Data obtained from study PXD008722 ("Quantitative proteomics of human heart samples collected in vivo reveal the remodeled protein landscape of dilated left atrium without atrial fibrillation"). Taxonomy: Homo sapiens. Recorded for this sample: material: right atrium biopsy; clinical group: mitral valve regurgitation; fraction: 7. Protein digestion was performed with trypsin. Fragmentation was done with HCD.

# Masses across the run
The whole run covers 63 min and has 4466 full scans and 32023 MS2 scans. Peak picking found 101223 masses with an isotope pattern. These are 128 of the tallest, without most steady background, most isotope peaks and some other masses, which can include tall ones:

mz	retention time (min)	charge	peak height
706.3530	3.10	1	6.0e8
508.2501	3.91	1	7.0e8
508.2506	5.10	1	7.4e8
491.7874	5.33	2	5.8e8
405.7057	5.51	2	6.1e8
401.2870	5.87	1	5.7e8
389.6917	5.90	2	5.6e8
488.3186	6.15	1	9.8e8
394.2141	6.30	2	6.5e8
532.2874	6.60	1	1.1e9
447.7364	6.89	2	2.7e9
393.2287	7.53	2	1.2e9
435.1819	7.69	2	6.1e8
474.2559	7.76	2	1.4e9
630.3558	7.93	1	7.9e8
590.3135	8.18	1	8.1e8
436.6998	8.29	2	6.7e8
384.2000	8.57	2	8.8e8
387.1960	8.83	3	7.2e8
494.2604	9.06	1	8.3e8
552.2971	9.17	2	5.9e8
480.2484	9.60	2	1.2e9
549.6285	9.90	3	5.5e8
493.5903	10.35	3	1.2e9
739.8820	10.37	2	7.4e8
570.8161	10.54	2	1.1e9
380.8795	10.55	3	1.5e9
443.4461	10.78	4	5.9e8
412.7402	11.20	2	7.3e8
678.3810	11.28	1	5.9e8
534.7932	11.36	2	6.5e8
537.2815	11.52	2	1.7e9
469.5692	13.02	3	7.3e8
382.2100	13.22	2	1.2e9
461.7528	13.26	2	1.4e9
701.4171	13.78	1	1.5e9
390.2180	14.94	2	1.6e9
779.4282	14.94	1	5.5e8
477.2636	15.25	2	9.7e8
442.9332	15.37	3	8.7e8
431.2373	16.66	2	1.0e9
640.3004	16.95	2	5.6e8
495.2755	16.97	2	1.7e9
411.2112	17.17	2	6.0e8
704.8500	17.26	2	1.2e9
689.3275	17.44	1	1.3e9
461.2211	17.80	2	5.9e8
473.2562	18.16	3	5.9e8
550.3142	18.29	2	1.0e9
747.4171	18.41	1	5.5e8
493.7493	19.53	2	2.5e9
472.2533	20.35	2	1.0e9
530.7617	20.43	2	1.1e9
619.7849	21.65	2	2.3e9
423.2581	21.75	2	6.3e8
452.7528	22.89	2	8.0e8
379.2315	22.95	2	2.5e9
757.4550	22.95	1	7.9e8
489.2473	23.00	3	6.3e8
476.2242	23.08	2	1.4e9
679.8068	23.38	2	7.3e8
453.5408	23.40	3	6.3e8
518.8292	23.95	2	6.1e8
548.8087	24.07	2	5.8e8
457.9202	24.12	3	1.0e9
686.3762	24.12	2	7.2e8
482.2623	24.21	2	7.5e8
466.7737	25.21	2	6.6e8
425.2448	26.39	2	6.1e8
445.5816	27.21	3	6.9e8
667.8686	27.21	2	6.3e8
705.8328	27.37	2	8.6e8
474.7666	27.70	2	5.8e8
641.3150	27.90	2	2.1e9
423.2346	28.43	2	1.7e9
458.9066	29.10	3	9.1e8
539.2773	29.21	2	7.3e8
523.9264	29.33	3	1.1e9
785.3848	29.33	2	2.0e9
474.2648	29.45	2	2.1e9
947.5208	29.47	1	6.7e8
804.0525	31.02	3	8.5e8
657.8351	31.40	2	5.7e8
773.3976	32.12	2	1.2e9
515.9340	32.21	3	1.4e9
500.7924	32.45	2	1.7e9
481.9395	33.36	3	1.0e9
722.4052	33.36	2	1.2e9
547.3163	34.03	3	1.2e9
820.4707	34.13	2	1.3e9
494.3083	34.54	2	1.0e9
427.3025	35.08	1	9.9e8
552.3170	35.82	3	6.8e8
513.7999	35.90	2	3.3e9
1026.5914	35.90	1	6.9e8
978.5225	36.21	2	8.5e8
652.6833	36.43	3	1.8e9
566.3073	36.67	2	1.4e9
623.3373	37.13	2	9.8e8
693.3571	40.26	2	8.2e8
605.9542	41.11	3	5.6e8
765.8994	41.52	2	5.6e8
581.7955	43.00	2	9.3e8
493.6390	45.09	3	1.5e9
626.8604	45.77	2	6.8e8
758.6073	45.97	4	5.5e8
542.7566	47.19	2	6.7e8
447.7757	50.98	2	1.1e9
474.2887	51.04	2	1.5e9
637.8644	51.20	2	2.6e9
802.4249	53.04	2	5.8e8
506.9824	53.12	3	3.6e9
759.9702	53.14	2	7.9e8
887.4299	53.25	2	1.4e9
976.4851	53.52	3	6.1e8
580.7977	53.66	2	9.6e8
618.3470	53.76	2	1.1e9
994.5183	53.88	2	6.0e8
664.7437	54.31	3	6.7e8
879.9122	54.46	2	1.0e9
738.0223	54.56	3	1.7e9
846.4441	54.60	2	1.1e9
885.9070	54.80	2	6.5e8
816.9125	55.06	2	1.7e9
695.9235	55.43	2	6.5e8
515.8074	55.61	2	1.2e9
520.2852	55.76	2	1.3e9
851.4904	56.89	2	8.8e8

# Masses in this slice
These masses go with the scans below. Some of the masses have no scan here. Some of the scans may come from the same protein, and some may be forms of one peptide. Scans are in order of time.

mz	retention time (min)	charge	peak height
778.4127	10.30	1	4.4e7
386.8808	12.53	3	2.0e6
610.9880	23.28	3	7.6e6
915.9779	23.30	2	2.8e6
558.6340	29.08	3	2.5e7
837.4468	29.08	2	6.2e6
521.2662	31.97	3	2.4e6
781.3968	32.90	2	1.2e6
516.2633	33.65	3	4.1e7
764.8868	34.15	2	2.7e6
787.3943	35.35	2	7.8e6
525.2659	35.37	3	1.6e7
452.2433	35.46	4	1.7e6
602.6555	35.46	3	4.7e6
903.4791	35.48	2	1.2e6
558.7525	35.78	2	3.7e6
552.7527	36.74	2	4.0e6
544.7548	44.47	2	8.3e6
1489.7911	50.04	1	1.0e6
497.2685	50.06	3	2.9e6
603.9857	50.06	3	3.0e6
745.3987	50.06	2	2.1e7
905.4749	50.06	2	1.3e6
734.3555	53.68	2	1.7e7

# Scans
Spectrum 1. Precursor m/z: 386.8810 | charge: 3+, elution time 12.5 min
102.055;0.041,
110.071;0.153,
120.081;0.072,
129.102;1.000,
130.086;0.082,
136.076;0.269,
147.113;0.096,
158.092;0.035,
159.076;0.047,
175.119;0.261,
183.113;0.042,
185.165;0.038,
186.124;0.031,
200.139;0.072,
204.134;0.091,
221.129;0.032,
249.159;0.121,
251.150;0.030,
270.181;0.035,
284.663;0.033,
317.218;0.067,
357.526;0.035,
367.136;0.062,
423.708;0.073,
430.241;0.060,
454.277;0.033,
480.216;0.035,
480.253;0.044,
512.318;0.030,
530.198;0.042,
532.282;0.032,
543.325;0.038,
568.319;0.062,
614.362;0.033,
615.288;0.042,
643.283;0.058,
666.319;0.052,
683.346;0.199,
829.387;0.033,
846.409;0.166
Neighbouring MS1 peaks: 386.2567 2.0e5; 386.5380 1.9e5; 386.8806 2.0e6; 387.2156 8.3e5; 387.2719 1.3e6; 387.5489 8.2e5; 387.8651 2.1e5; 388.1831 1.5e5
Leading candidate: AKLYDNHLGK, confident, 99%
Annotated peaks:
y1-H2O 129.102
imm. Y 136.076
y6 683.346
y7 846.409
imm. H 110.071
y1 147.113
y2 204.134
y1-NH3 130.086
y7++ 423.708
b2 200.139
y3 317.218
y5 568.319
internal DNH 367.136
y6-NH3 666.319
y8++ 480.253
b2-NH3 183.113
internal YDNH 530.198
internal DNHL 480.216
y4 454.277
y7-NH3 829.387
y5++ 284.663
y2-H2O 186.124
internal HL 251.150

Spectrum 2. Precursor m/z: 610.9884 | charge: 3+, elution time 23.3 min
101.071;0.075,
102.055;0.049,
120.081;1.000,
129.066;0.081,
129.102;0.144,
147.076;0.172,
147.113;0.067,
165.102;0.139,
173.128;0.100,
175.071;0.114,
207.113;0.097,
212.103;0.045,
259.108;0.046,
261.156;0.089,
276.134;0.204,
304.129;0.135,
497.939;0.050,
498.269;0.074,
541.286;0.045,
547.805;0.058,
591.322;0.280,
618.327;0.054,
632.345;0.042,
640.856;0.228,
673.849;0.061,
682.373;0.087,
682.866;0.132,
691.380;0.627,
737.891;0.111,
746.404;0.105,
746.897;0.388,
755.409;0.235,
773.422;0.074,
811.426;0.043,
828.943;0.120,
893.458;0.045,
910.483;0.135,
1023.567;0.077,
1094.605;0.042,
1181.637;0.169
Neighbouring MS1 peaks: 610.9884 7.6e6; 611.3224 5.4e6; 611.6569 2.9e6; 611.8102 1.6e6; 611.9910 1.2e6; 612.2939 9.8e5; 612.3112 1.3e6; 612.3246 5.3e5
Leading candidate: SSFQTVSALHRENLNK, confident, 99%
Annotated peaks:
imm. F 120.081
y12++ 691.380
y13-NH3++ 746.897
y10++ 591.322
y13++ 755.409
y11++ 640.856
internal FQ 276.134
a2 147.076
y10 1181.637
y1-H2O 129.102
b3-H2O 304.129
y7 910.483
y12-NH3++ 682.866
y14++ 828.943
b2 175.071
y13-H2O++ 746.404
y2 261.156
y12-H2O++ 682.373
y8 1023.567
imm. Q 101.071
y6 773.422
y1 147.113
y9++ 547.805
imm. E 102.055
y7-NH3 893.458
y11-NH3++ 632.345
y9 1094.605

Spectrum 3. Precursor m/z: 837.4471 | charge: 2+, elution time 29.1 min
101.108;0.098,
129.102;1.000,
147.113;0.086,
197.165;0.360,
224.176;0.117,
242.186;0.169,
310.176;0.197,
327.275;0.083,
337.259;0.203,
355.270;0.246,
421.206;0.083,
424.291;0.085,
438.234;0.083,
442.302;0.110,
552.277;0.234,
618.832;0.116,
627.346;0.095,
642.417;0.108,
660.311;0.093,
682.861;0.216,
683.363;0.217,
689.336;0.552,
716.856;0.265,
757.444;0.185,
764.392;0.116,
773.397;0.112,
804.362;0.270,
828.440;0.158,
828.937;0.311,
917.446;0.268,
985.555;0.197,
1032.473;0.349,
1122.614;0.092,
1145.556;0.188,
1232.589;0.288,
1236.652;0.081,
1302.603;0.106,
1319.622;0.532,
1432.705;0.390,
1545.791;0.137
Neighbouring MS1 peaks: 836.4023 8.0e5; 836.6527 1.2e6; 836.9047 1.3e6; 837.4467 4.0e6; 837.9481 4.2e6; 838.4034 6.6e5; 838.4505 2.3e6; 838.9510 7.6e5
Leading candidate: KLLSSLDIDHNQYK, confident, 99%
Annotated peaks:
y1-H2O 129.102
y5 689.336
y11 1319.622
y12 1432.705
y8 1032.473
precursor-NH3++ 828.937
y10 1232.589
y6 804.362
y7 917.446
y12++ 716.856
b3 355.270
y4 552.277
b12++ isotope 683.363
b12++ 682.861
b3-H2O 337.259
b9 985.555
y2 310.176
y9 1145.556
b7 757.444
b2 242.186
precursor-H2O++ 828.440
y13 1545.791
b2-H2O 224.176
b11++ 618.832
b13++ 764.392
y13++ 773.397
b4 442.302
b6 642.417
y11-NH3 1302.603
a1 101.108
y11++ 660.311
b10 1122.614
y1 147.113
b4-H2O 424.291
a3 327.275
y3-NH3 421.206
y3 438.234
b11 1236.652

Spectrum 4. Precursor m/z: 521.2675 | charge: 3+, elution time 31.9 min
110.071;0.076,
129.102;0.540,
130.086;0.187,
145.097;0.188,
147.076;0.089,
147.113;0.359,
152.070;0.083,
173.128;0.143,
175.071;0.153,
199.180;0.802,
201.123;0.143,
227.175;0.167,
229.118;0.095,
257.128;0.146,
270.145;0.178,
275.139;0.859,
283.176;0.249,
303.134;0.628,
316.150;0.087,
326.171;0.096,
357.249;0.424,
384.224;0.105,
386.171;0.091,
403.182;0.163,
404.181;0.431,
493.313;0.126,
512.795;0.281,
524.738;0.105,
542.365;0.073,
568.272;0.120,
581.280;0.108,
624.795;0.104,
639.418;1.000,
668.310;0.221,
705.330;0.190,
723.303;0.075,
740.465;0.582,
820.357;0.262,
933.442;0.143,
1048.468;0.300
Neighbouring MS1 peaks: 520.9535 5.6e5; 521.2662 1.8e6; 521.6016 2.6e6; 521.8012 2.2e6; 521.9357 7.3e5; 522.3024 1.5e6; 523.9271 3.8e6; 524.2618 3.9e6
Leading candidate: no peptide assigned

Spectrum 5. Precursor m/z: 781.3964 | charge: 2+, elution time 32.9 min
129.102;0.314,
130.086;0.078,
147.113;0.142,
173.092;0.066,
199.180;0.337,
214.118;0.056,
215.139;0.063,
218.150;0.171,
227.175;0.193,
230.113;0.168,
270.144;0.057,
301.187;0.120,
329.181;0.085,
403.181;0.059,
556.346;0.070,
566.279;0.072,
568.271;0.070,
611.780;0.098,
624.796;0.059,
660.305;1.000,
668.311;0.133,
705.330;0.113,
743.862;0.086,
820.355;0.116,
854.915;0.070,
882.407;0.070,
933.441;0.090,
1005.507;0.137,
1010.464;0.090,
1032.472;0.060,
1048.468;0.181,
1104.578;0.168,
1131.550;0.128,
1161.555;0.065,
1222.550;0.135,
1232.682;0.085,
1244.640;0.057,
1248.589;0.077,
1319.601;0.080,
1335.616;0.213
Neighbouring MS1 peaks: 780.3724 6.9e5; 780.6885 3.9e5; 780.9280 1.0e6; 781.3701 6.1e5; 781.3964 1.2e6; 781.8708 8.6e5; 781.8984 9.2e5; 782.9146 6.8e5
Leading candidate: LLSSLDIDH[Oxidation]NQYK, doubtful, 30%
Annotated peaks:
a2 199.180
y1-H2O 129.102
y11 1335.616
b2 227.175
y8 1048.468
y1 147.113
y11++ 668.311
y6 820.355
y5 705.330
y7 933.441
y1-NH3 130.086
y10 1248.589
y9 1161.555
internal SSLD 403.181
y10++ 624.796

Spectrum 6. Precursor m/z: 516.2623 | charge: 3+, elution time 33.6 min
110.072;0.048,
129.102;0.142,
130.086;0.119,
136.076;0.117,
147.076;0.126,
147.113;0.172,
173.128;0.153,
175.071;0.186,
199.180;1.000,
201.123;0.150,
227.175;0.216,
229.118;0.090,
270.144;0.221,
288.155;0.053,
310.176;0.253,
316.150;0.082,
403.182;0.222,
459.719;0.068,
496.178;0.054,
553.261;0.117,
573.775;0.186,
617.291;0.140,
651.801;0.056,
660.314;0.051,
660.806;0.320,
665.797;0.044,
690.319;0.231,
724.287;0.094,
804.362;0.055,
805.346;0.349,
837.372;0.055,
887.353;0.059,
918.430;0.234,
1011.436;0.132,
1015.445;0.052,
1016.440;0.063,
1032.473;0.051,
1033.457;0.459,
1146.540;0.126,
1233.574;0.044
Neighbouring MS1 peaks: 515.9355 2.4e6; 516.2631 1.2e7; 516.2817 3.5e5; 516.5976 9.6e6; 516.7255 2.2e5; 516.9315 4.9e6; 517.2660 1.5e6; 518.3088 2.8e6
Leading candidate: LLSSLDIDHN[Deamidated]QYK, tentative, 55%; LLSSLDIDHNQ[Deamidated]YK, tentative, 45%
The doubt is over which residue is modified.
Annotated peaks (best match):
a2 199.180
y8 1033.457
y6 805.346
y11++ 660.806
y2 310.176
y7 918.430
y5 690.319
y6++ 403.182
internal LSS-H2O 270.144
b2 227.175
internal SS 175.071
y9++ 573.775
y1 147.113
internal LS-CO 173.128
internal LS 201.123
y1-H2O 129.102
y10++ 617.291
y2-NH3++ 147.076
y9 1146.540
y1-NH3 130.086
y4 553.261
imm. Y 136.076
internal LD 229.118
internal SLD 316.150
y7++ 459.719
y8-NH3 1016.440
y11-H2O++ 651.801
internal DHN[Deamidated]Q 496.178
internal LSS 288.155
y8-H2O 1015.445
imm. H 110.072
y10 1233.574

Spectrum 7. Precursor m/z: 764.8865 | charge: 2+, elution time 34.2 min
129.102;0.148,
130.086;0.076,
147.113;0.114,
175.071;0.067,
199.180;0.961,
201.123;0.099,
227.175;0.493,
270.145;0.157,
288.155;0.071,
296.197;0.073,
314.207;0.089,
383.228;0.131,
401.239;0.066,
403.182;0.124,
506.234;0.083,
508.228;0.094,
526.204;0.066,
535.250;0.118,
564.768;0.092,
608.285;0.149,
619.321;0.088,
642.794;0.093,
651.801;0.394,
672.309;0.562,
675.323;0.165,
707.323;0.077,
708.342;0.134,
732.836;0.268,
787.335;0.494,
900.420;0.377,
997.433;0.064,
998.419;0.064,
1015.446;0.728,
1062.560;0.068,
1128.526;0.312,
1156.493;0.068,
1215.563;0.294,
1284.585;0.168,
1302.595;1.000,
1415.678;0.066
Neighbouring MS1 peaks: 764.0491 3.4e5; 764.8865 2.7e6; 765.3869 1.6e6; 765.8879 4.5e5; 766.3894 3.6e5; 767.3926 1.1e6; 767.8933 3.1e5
Leading candidate: LLSSLDIDHN[Ammonia-loss]QYK, tentative, 50%; LLSSLDIDHNQ[Ammonia-loss]YK, doubtful, 25%
The doubt is over which residue is modified.
Annotated peaks (best match):
y11 1302.595
a2 199.180
y8 1015.446
y5 672.309
y6 787.335
b2 227.175
y11++ 651.801
y7 900.420
y9 1128.526
y10 1215.563
y11-H2O 1284.585
internal LSS-H2O 270.145
y10++ 608.285
y1-H2O 129.102
y12++ 708.342
b4-H2O 383.228
internal SSLD 403.182
y4 535.250
y1 147.113
internal LS 201.123
y8++ 508.228
y11-H2O++ 642.794
y9++ 564.768
b3 314.207
y1-NH3 130.086
b3-H2O 296.197
internal LSS 288.155
internal SS 175.071
internal HN[Ammonia-loss]QY 526.204
y12 1415.678
b4 401.239
y8-H2O 997.433
y8-NH3 998.419

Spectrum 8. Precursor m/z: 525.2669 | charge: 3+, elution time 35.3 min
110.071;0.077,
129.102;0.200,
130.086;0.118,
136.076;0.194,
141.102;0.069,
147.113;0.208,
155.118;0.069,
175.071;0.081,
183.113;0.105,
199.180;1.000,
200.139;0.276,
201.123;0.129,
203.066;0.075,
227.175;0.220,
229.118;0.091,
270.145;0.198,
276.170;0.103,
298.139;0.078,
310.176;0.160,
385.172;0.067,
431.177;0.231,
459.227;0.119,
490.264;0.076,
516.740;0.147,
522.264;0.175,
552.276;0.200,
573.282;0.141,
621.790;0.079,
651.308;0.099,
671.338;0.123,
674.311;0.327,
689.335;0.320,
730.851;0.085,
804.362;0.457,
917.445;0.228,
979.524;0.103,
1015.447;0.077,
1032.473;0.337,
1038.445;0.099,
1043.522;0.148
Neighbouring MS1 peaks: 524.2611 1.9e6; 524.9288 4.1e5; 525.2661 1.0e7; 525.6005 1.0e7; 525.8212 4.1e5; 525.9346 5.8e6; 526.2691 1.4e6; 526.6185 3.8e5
Leading candidate: LLSS[Formyl]LDIDHNQYK, tentative, 45%; LLS[Formyl]SLDIDHNQYK, tentative, 45%
The doubt is over which residue is modified.
Annotated peaks (best match):
a2 199.180
y6 804.362
y8 1032.473
y11++ 674.311
y5 689.335
internal SS[Formyl]LD 431.177
y7 917.445
b2 227.175
y1 147.113
y1-H2O 129.102
y4 552.276
imm. Y 136.076
y2 310.176
y8++ 516.740
y9++ 573.282
internal LS 201.123
y7++ 459.227
y1-NH3 130.086
internal LS-H2O 183.113
internal S[Formyl]L 229.118
y12++ 730.851
internal SS[Formyl]-CO 175.071
y10-H2O++ 621.790
imm. H 110.071
y8-NH3 1015.447
internal SS[Formyl] 203.066

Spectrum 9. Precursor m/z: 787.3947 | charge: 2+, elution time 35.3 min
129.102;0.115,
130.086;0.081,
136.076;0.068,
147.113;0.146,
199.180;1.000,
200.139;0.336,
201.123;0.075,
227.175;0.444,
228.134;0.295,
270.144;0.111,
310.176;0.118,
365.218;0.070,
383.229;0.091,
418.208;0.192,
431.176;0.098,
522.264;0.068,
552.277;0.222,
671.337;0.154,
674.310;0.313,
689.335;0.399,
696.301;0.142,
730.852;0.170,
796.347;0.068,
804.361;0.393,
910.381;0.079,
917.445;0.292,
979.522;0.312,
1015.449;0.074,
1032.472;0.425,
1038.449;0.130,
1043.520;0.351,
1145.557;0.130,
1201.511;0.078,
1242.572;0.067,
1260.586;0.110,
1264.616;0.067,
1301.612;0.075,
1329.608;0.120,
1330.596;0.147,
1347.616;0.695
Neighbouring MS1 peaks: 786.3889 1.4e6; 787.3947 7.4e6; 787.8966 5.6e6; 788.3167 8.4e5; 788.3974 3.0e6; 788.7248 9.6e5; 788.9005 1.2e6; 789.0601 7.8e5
Relative to scan 3, the neutral mass is about 100.10 Da lighter. Recurring here: scan 3's y1, y2, y4, y5, y6, y7, y8 and y9.
Leading candidate: LLSS[Formyl]LDIDHNQYK, fairly confident, 85%
Annotated peaks:
a2 199.180
y11 1347.616
b2 227.175
y8 1032.472
y5 689.335
y6 804.361
y11++ 674.310
y7 917.445
y4 552.277
y12++ 730.852
y11-NH3 1330.596
y1 147.113
y9 1145.557
y11-H2O 1329.608
y2 310.176
y1-H2O 129.102
y10 1260.586
internal SS[Formyl]LD 431.176
y1-NH3 130.086
internal LS 201.123
y8-NH3 1015.449
imm. Y 136.076
y10-H2O 1242.572
b11 1264.616

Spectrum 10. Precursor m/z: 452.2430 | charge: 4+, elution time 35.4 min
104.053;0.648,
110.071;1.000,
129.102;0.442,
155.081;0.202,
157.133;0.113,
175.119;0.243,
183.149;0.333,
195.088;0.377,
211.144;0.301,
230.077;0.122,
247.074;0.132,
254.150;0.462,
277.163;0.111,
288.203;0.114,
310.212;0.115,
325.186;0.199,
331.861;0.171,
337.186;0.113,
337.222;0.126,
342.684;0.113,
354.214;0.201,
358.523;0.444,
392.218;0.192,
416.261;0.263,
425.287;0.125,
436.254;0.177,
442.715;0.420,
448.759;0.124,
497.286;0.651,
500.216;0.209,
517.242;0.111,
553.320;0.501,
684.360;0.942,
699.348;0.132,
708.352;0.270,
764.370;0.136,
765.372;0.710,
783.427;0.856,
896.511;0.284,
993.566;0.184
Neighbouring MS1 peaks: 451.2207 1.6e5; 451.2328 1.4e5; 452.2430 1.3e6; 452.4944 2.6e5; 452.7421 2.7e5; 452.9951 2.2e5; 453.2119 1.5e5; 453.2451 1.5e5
Leading candidate: KAPGVMDNPLVMHQLR, confident, 99%
Annotated peaks:
imm. H 110.071
y5 684.360
y6 783.427
y8++ 497.286
imm. M 104.053
y4 553.320
internal PGV 254.150
internal PL-CO 183.149
internal PL 211.144
y7 896.511
y3 416.261
y1 175.119
internal PGVMD 500.216
internal PG 155.081
b4 354.214
internal NPL 325.186
y6++ 392.218
y8 993.566
b5-NH3 436.254
y8+++ 331.861
b7 699.348
internal MD 247.074
y7++ 448.759
internal DN 230.077
internal PLV 310.212
y2 288.203
y5++ 342.684
b4-NH3 337.186
y4++ 277.163

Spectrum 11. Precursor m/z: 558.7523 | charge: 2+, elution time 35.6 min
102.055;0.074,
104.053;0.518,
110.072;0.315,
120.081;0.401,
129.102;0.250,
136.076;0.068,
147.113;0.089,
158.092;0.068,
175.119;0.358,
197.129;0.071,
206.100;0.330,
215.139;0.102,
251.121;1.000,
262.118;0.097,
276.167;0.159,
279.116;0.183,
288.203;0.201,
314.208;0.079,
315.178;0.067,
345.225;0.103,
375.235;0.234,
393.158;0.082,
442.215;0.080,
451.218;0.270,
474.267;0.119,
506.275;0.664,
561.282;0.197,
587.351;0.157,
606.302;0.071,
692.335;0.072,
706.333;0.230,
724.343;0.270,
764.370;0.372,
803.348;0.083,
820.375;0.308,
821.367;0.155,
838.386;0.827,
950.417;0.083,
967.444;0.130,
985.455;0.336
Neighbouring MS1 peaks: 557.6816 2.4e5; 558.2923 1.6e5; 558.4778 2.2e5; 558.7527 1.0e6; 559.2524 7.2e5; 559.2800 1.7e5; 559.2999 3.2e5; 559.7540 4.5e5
Leading candidate: MFNW[Dioxidation]MVTR, fairly confident, 90%
Annotated peaks:
a2 251.121
y6 838.386
y4 506.275
imm. M 104.053
imm. F 120.081
y1 175.119
y7 985.455
y6-H2O 820.375
y5 724.343
y3 375.235
y5-H2O 706.333
b2 279.116
y2 276.167
y6-NH3 821.367
y7-H2O 967.444
internal FN 262.118
b3 393.158
y1-NH3 158.092

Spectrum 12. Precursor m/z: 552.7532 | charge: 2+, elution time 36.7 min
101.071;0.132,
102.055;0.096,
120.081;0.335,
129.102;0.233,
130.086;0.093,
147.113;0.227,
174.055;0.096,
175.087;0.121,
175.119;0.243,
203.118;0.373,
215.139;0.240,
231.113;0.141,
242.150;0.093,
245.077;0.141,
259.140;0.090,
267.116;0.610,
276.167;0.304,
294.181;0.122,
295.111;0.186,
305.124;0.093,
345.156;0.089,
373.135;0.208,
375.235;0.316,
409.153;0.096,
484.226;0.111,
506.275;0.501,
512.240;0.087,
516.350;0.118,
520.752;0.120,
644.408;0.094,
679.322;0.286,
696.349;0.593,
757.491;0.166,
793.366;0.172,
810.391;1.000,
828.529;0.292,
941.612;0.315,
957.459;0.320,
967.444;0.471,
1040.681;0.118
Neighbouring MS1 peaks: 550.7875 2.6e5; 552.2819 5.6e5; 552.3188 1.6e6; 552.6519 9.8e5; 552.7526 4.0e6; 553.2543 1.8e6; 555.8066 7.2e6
Against scan 11, this peptide measures about 12.00 Da lighter. The peaks in common include scan 11's y1, y2, y3 and y4.
Leading candidate: M[Oxidation]FNW[Trp->Kynurenin]MVTR, fairly confident, 90%
Annotated peaks:
y6 810.391
a2 267.116
y5 696.349
y4 506.275
imm. F 120.081
y7 957.459
y3 375.235
y2 276.167
y5-NH3 679.322
y1 175.119
b2 295.111
y6-NH3 793.366
b2-CH4SO 231.113
precursor-CH4SO++ 520.752
b3 409.153
internal NW[Trp->Kynurenin] 305.124
y2-NH3 259.140
b3-CH4SO 345.156

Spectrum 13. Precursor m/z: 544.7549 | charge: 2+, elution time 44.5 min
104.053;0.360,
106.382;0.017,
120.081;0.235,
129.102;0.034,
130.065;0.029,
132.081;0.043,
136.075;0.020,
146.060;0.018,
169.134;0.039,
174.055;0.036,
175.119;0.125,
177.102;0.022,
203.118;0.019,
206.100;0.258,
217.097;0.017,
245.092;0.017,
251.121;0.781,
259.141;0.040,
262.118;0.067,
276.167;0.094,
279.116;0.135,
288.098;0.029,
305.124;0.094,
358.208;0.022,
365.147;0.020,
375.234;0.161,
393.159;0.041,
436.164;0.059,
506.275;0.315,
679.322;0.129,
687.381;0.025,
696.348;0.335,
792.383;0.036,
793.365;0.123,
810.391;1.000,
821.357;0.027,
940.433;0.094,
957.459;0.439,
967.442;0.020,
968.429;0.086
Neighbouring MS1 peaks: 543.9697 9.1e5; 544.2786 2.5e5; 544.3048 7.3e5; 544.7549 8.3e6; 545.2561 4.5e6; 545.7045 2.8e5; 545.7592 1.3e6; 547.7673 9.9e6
Compared with scan 12, the neutral mass is about 16.00 Da lighter. Shared peaks include that scan's y1, y2, y3, y4, y5, y6 and y7. Moved by the same mass: that scan's b2 to 279.116, b3 to 393.159.
Leading candidate: MFNW[Trp->Kynurenin]MVTR, fairly confident, 90%
Annotated peaks:
y6 810.391
a2 251.121
y7 957.459
imm. M 104.053
y5 696.348
y4 506.275
imm. F 120.081
y3 375.234
b2 279.116
y5-NH3 679.322
y1 175.119
y6-NH3 793.365
y2 276.167
internal NW[Trp->Kynurenin] 305.124
y7-NH3 940.433
internal FN 262.118
internal NW[Trp->Kynurenin]M 436.164
b3 393.159
y2-NH3 259.141
y6-H2O 792.383
y3-NH3 358.208

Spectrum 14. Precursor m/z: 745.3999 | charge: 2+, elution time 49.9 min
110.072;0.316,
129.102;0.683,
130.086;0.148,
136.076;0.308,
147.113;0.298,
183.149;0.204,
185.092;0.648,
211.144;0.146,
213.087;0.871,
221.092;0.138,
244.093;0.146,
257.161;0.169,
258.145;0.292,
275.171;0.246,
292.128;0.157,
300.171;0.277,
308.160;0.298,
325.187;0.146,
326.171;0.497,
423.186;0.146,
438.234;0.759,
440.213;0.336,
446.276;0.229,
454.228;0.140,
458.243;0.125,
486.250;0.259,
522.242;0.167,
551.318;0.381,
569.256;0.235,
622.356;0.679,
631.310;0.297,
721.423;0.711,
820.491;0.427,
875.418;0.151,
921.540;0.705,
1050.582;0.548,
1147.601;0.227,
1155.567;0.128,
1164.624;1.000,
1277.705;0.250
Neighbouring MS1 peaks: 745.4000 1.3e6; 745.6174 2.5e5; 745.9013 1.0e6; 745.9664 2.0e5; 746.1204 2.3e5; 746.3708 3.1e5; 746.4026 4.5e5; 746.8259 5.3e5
Leading candidate: DPLNETVVALYQK, confident, 99%
Annotated peaks:
y10 1164.624
b2 213.087
y3 438.234
y6 721.423
y8 921.540
y1-H2O 129.102
y5 622.356
a2 185.092
y9 1050.582
b3 326.171
y7 820.491
y4 551.318
b4 440.213
imm. Y 136.076
y1 147.113
b3-H2O 308.160
y2-NH3 258.145
y11 1277.705
y2 275.171
b5 569.256
y10-NH3 1147.601
internal PL-CO 183.149
y2-H2O 257.161
internal YQ 292.128
y1-NH3 130.086
internal NE 244.093
b4-NH3 423.186
internal PLN 325.187
internal PL 211.144
internal PLNE 454.228

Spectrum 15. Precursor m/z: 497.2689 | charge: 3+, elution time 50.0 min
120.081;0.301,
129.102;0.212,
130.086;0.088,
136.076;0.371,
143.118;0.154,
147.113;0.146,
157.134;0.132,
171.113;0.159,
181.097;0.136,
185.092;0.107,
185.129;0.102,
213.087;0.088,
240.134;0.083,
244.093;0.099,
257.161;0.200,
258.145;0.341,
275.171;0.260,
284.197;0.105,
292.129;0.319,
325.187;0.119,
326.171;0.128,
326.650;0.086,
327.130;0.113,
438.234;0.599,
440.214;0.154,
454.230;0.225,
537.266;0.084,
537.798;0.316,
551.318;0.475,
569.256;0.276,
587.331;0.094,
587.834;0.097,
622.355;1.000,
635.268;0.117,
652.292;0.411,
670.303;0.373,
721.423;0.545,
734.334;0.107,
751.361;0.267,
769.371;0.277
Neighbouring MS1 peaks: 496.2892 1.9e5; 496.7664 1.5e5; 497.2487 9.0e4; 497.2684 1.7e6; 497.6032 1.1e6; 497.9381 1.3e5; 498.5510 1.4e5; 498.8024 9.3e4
The same neutral mass as scan 14, at another charge and at about the same time. Recurring here: scan 14's b4, b5, y1, y2, y3, y4, y5 and y6.
Leading candidate: DPLNETVVALYQK, confident, 98%
Annotated peaks:
y5 622.355
y3 438.234
y6 721.423
y4 551.318
b6-H2O 652.292
b6 670.303
imm. Y 136.076
y2-NH3 258.145
internal YQ 292.129
b7 769.371
b5 569.256
b7-H2O 751.361
y2 275.171
internal PLNE 454.230
y1-H2O 129.102
y2-H2O 257.161
internal VA 171.113
internal VA-CO 143.118
b4 440.214
y1 147.113
internal AL-CO 157.134
b3 326.171
internal PLN 325.187
a2 185.092
internal VAL 284.197
internal AL 185.129
internal NE 244.093
y1-NH3 130.086
b2 213.087

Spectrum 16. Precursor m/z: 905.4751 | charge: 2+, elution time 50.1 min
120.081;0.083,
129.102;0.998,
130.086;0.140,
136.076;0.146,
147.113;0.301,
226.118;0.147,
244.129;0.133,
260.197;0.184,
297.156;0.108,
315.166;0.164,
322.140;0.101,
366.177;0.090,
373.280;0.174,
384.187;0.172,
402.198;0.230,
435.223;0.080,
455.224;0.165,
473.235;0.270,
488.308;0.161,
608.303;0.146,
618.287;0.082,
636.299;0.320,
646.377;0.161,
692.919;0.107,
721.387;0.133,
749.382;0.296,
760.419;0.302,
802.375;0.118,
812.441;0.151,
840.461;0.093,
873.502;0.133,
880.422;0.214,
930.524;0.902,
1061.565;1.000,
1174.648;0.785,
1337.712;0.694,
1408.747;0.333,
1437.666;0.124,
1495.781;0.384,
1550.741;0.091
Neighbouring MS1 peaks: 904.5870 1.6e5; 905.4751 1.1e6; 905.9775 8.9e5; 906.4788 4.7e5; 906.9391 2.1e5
Leading candidate: ADKSAYLMGLNSADLLK, confident, 99%
Annotated peaks:
y10 1061.565
y1-H2O 129.102
y9 930.524
y11 1174.648
y12 1337.712
y14 1495.781
y13 1408.747
b6 636.299
y7 760.419
y1 147.113
b7 749.382
b5 473.235
b4 402.198
b8 880.422
y2 260.197
y3 373.280
b4-H2O 384.187
b5-H2O 455.224
b3 315.166
y4 488.308
y6 646.377
y15++ 812.441
imm. Y 136.076
a6 608.303
y1-NH3 130.086
a7 721.387
internal DK 244.129
y8 873.502
b14 1437.666
b3-H2O 297.156
internal SAY 322.140
b15 1550.741
b6-H2O 618.287
internal SAYL 435.223

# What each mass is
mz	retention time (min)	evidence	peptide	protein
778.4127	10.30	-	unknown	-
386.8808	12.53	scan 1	AKLYDNHLGK	MYH6
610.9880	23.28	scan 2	SSFQTVSALHRENLNK	MYH6 (or a close relative)
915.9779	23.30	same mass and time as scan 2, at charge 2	SSFQTVSALHRENLNK	MYH6 (or a close relative)
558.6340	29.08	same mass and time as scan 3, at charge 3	KLLSSLDIDHNQYK	MYH6 (or a close relative)
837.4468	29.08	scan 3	KLLSSLDIDHNQYK	MYH6 (or a close relative)
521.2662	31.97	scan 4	unknown	-
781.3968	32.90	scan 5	LLSSLDIDH[Oxidation]NQYK (only a guess)	MYH6 (or a close relative), if the peptide is right
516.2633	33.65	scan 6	LLSSLDIDHN[Deamidated]QYK (site uncertain)	MYH6 (or a close relative)
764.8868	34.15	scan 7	LLSSLDIDHN[Ammonia-loss]QYK (uncertain)	MYH6 (or a close relative), if the peptide is right
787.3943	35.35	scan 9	LLSS[Formyl]LDIDHNQYK	MYH6 (or a close relative)
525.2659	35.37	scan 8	LLSS[Formyl]LDIDHNQYK (site uncertain)	MYH6 (or a close relative)
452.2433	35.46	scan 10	KAPGVMDNPLVMHQLR	MYH6
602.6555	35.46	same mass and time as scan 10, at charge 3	KAPGVMDNPLVMHQLR	MYH6
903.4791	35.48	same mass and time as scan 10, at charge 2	KAPGVMDNPLVMHQLR	MYH6
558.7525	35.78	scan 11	MFNW[Dioxidation]MVTR	MYH6 (or a close relative)
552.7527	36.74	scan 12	M[Oxidation]FNW[Trp->Kynurenin]MVTR	MYH6 (or a close relative)
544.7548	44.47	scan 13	MFNW[Trp->Kynurenin]MVTR	MYH6 (or a close relative)
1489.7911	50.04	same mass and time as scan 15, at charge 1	DPLNETVVALYQK	MYH6
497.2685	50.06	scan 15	DPLNETVVALYQK	MYH6
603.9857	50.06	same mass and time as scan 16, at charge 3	ADKSAYLMGLNSADLLK	MYH6 (or a close relative)
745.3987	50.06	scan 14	DPLNETVVALYQK	MYH6
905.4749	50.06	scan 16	ADKSAYLMGLNSADLLK	MYH6 (or a close relative)
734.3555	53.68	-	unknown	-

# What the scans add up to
- Scans 1, 2, 3, 6, 8, 9, 10, 11, 12, 13, 14, 15 and 16: 8 peptides of Myosin-6 (MYH6, P13533). These scans cover residues 382-398, 436-443, 551-560, 600-612, 644-659, 681-696 and 746-759 of its 1939 residues. 5 of the peptides could also come from a close relative. Scans 5 and 7 may belong here too.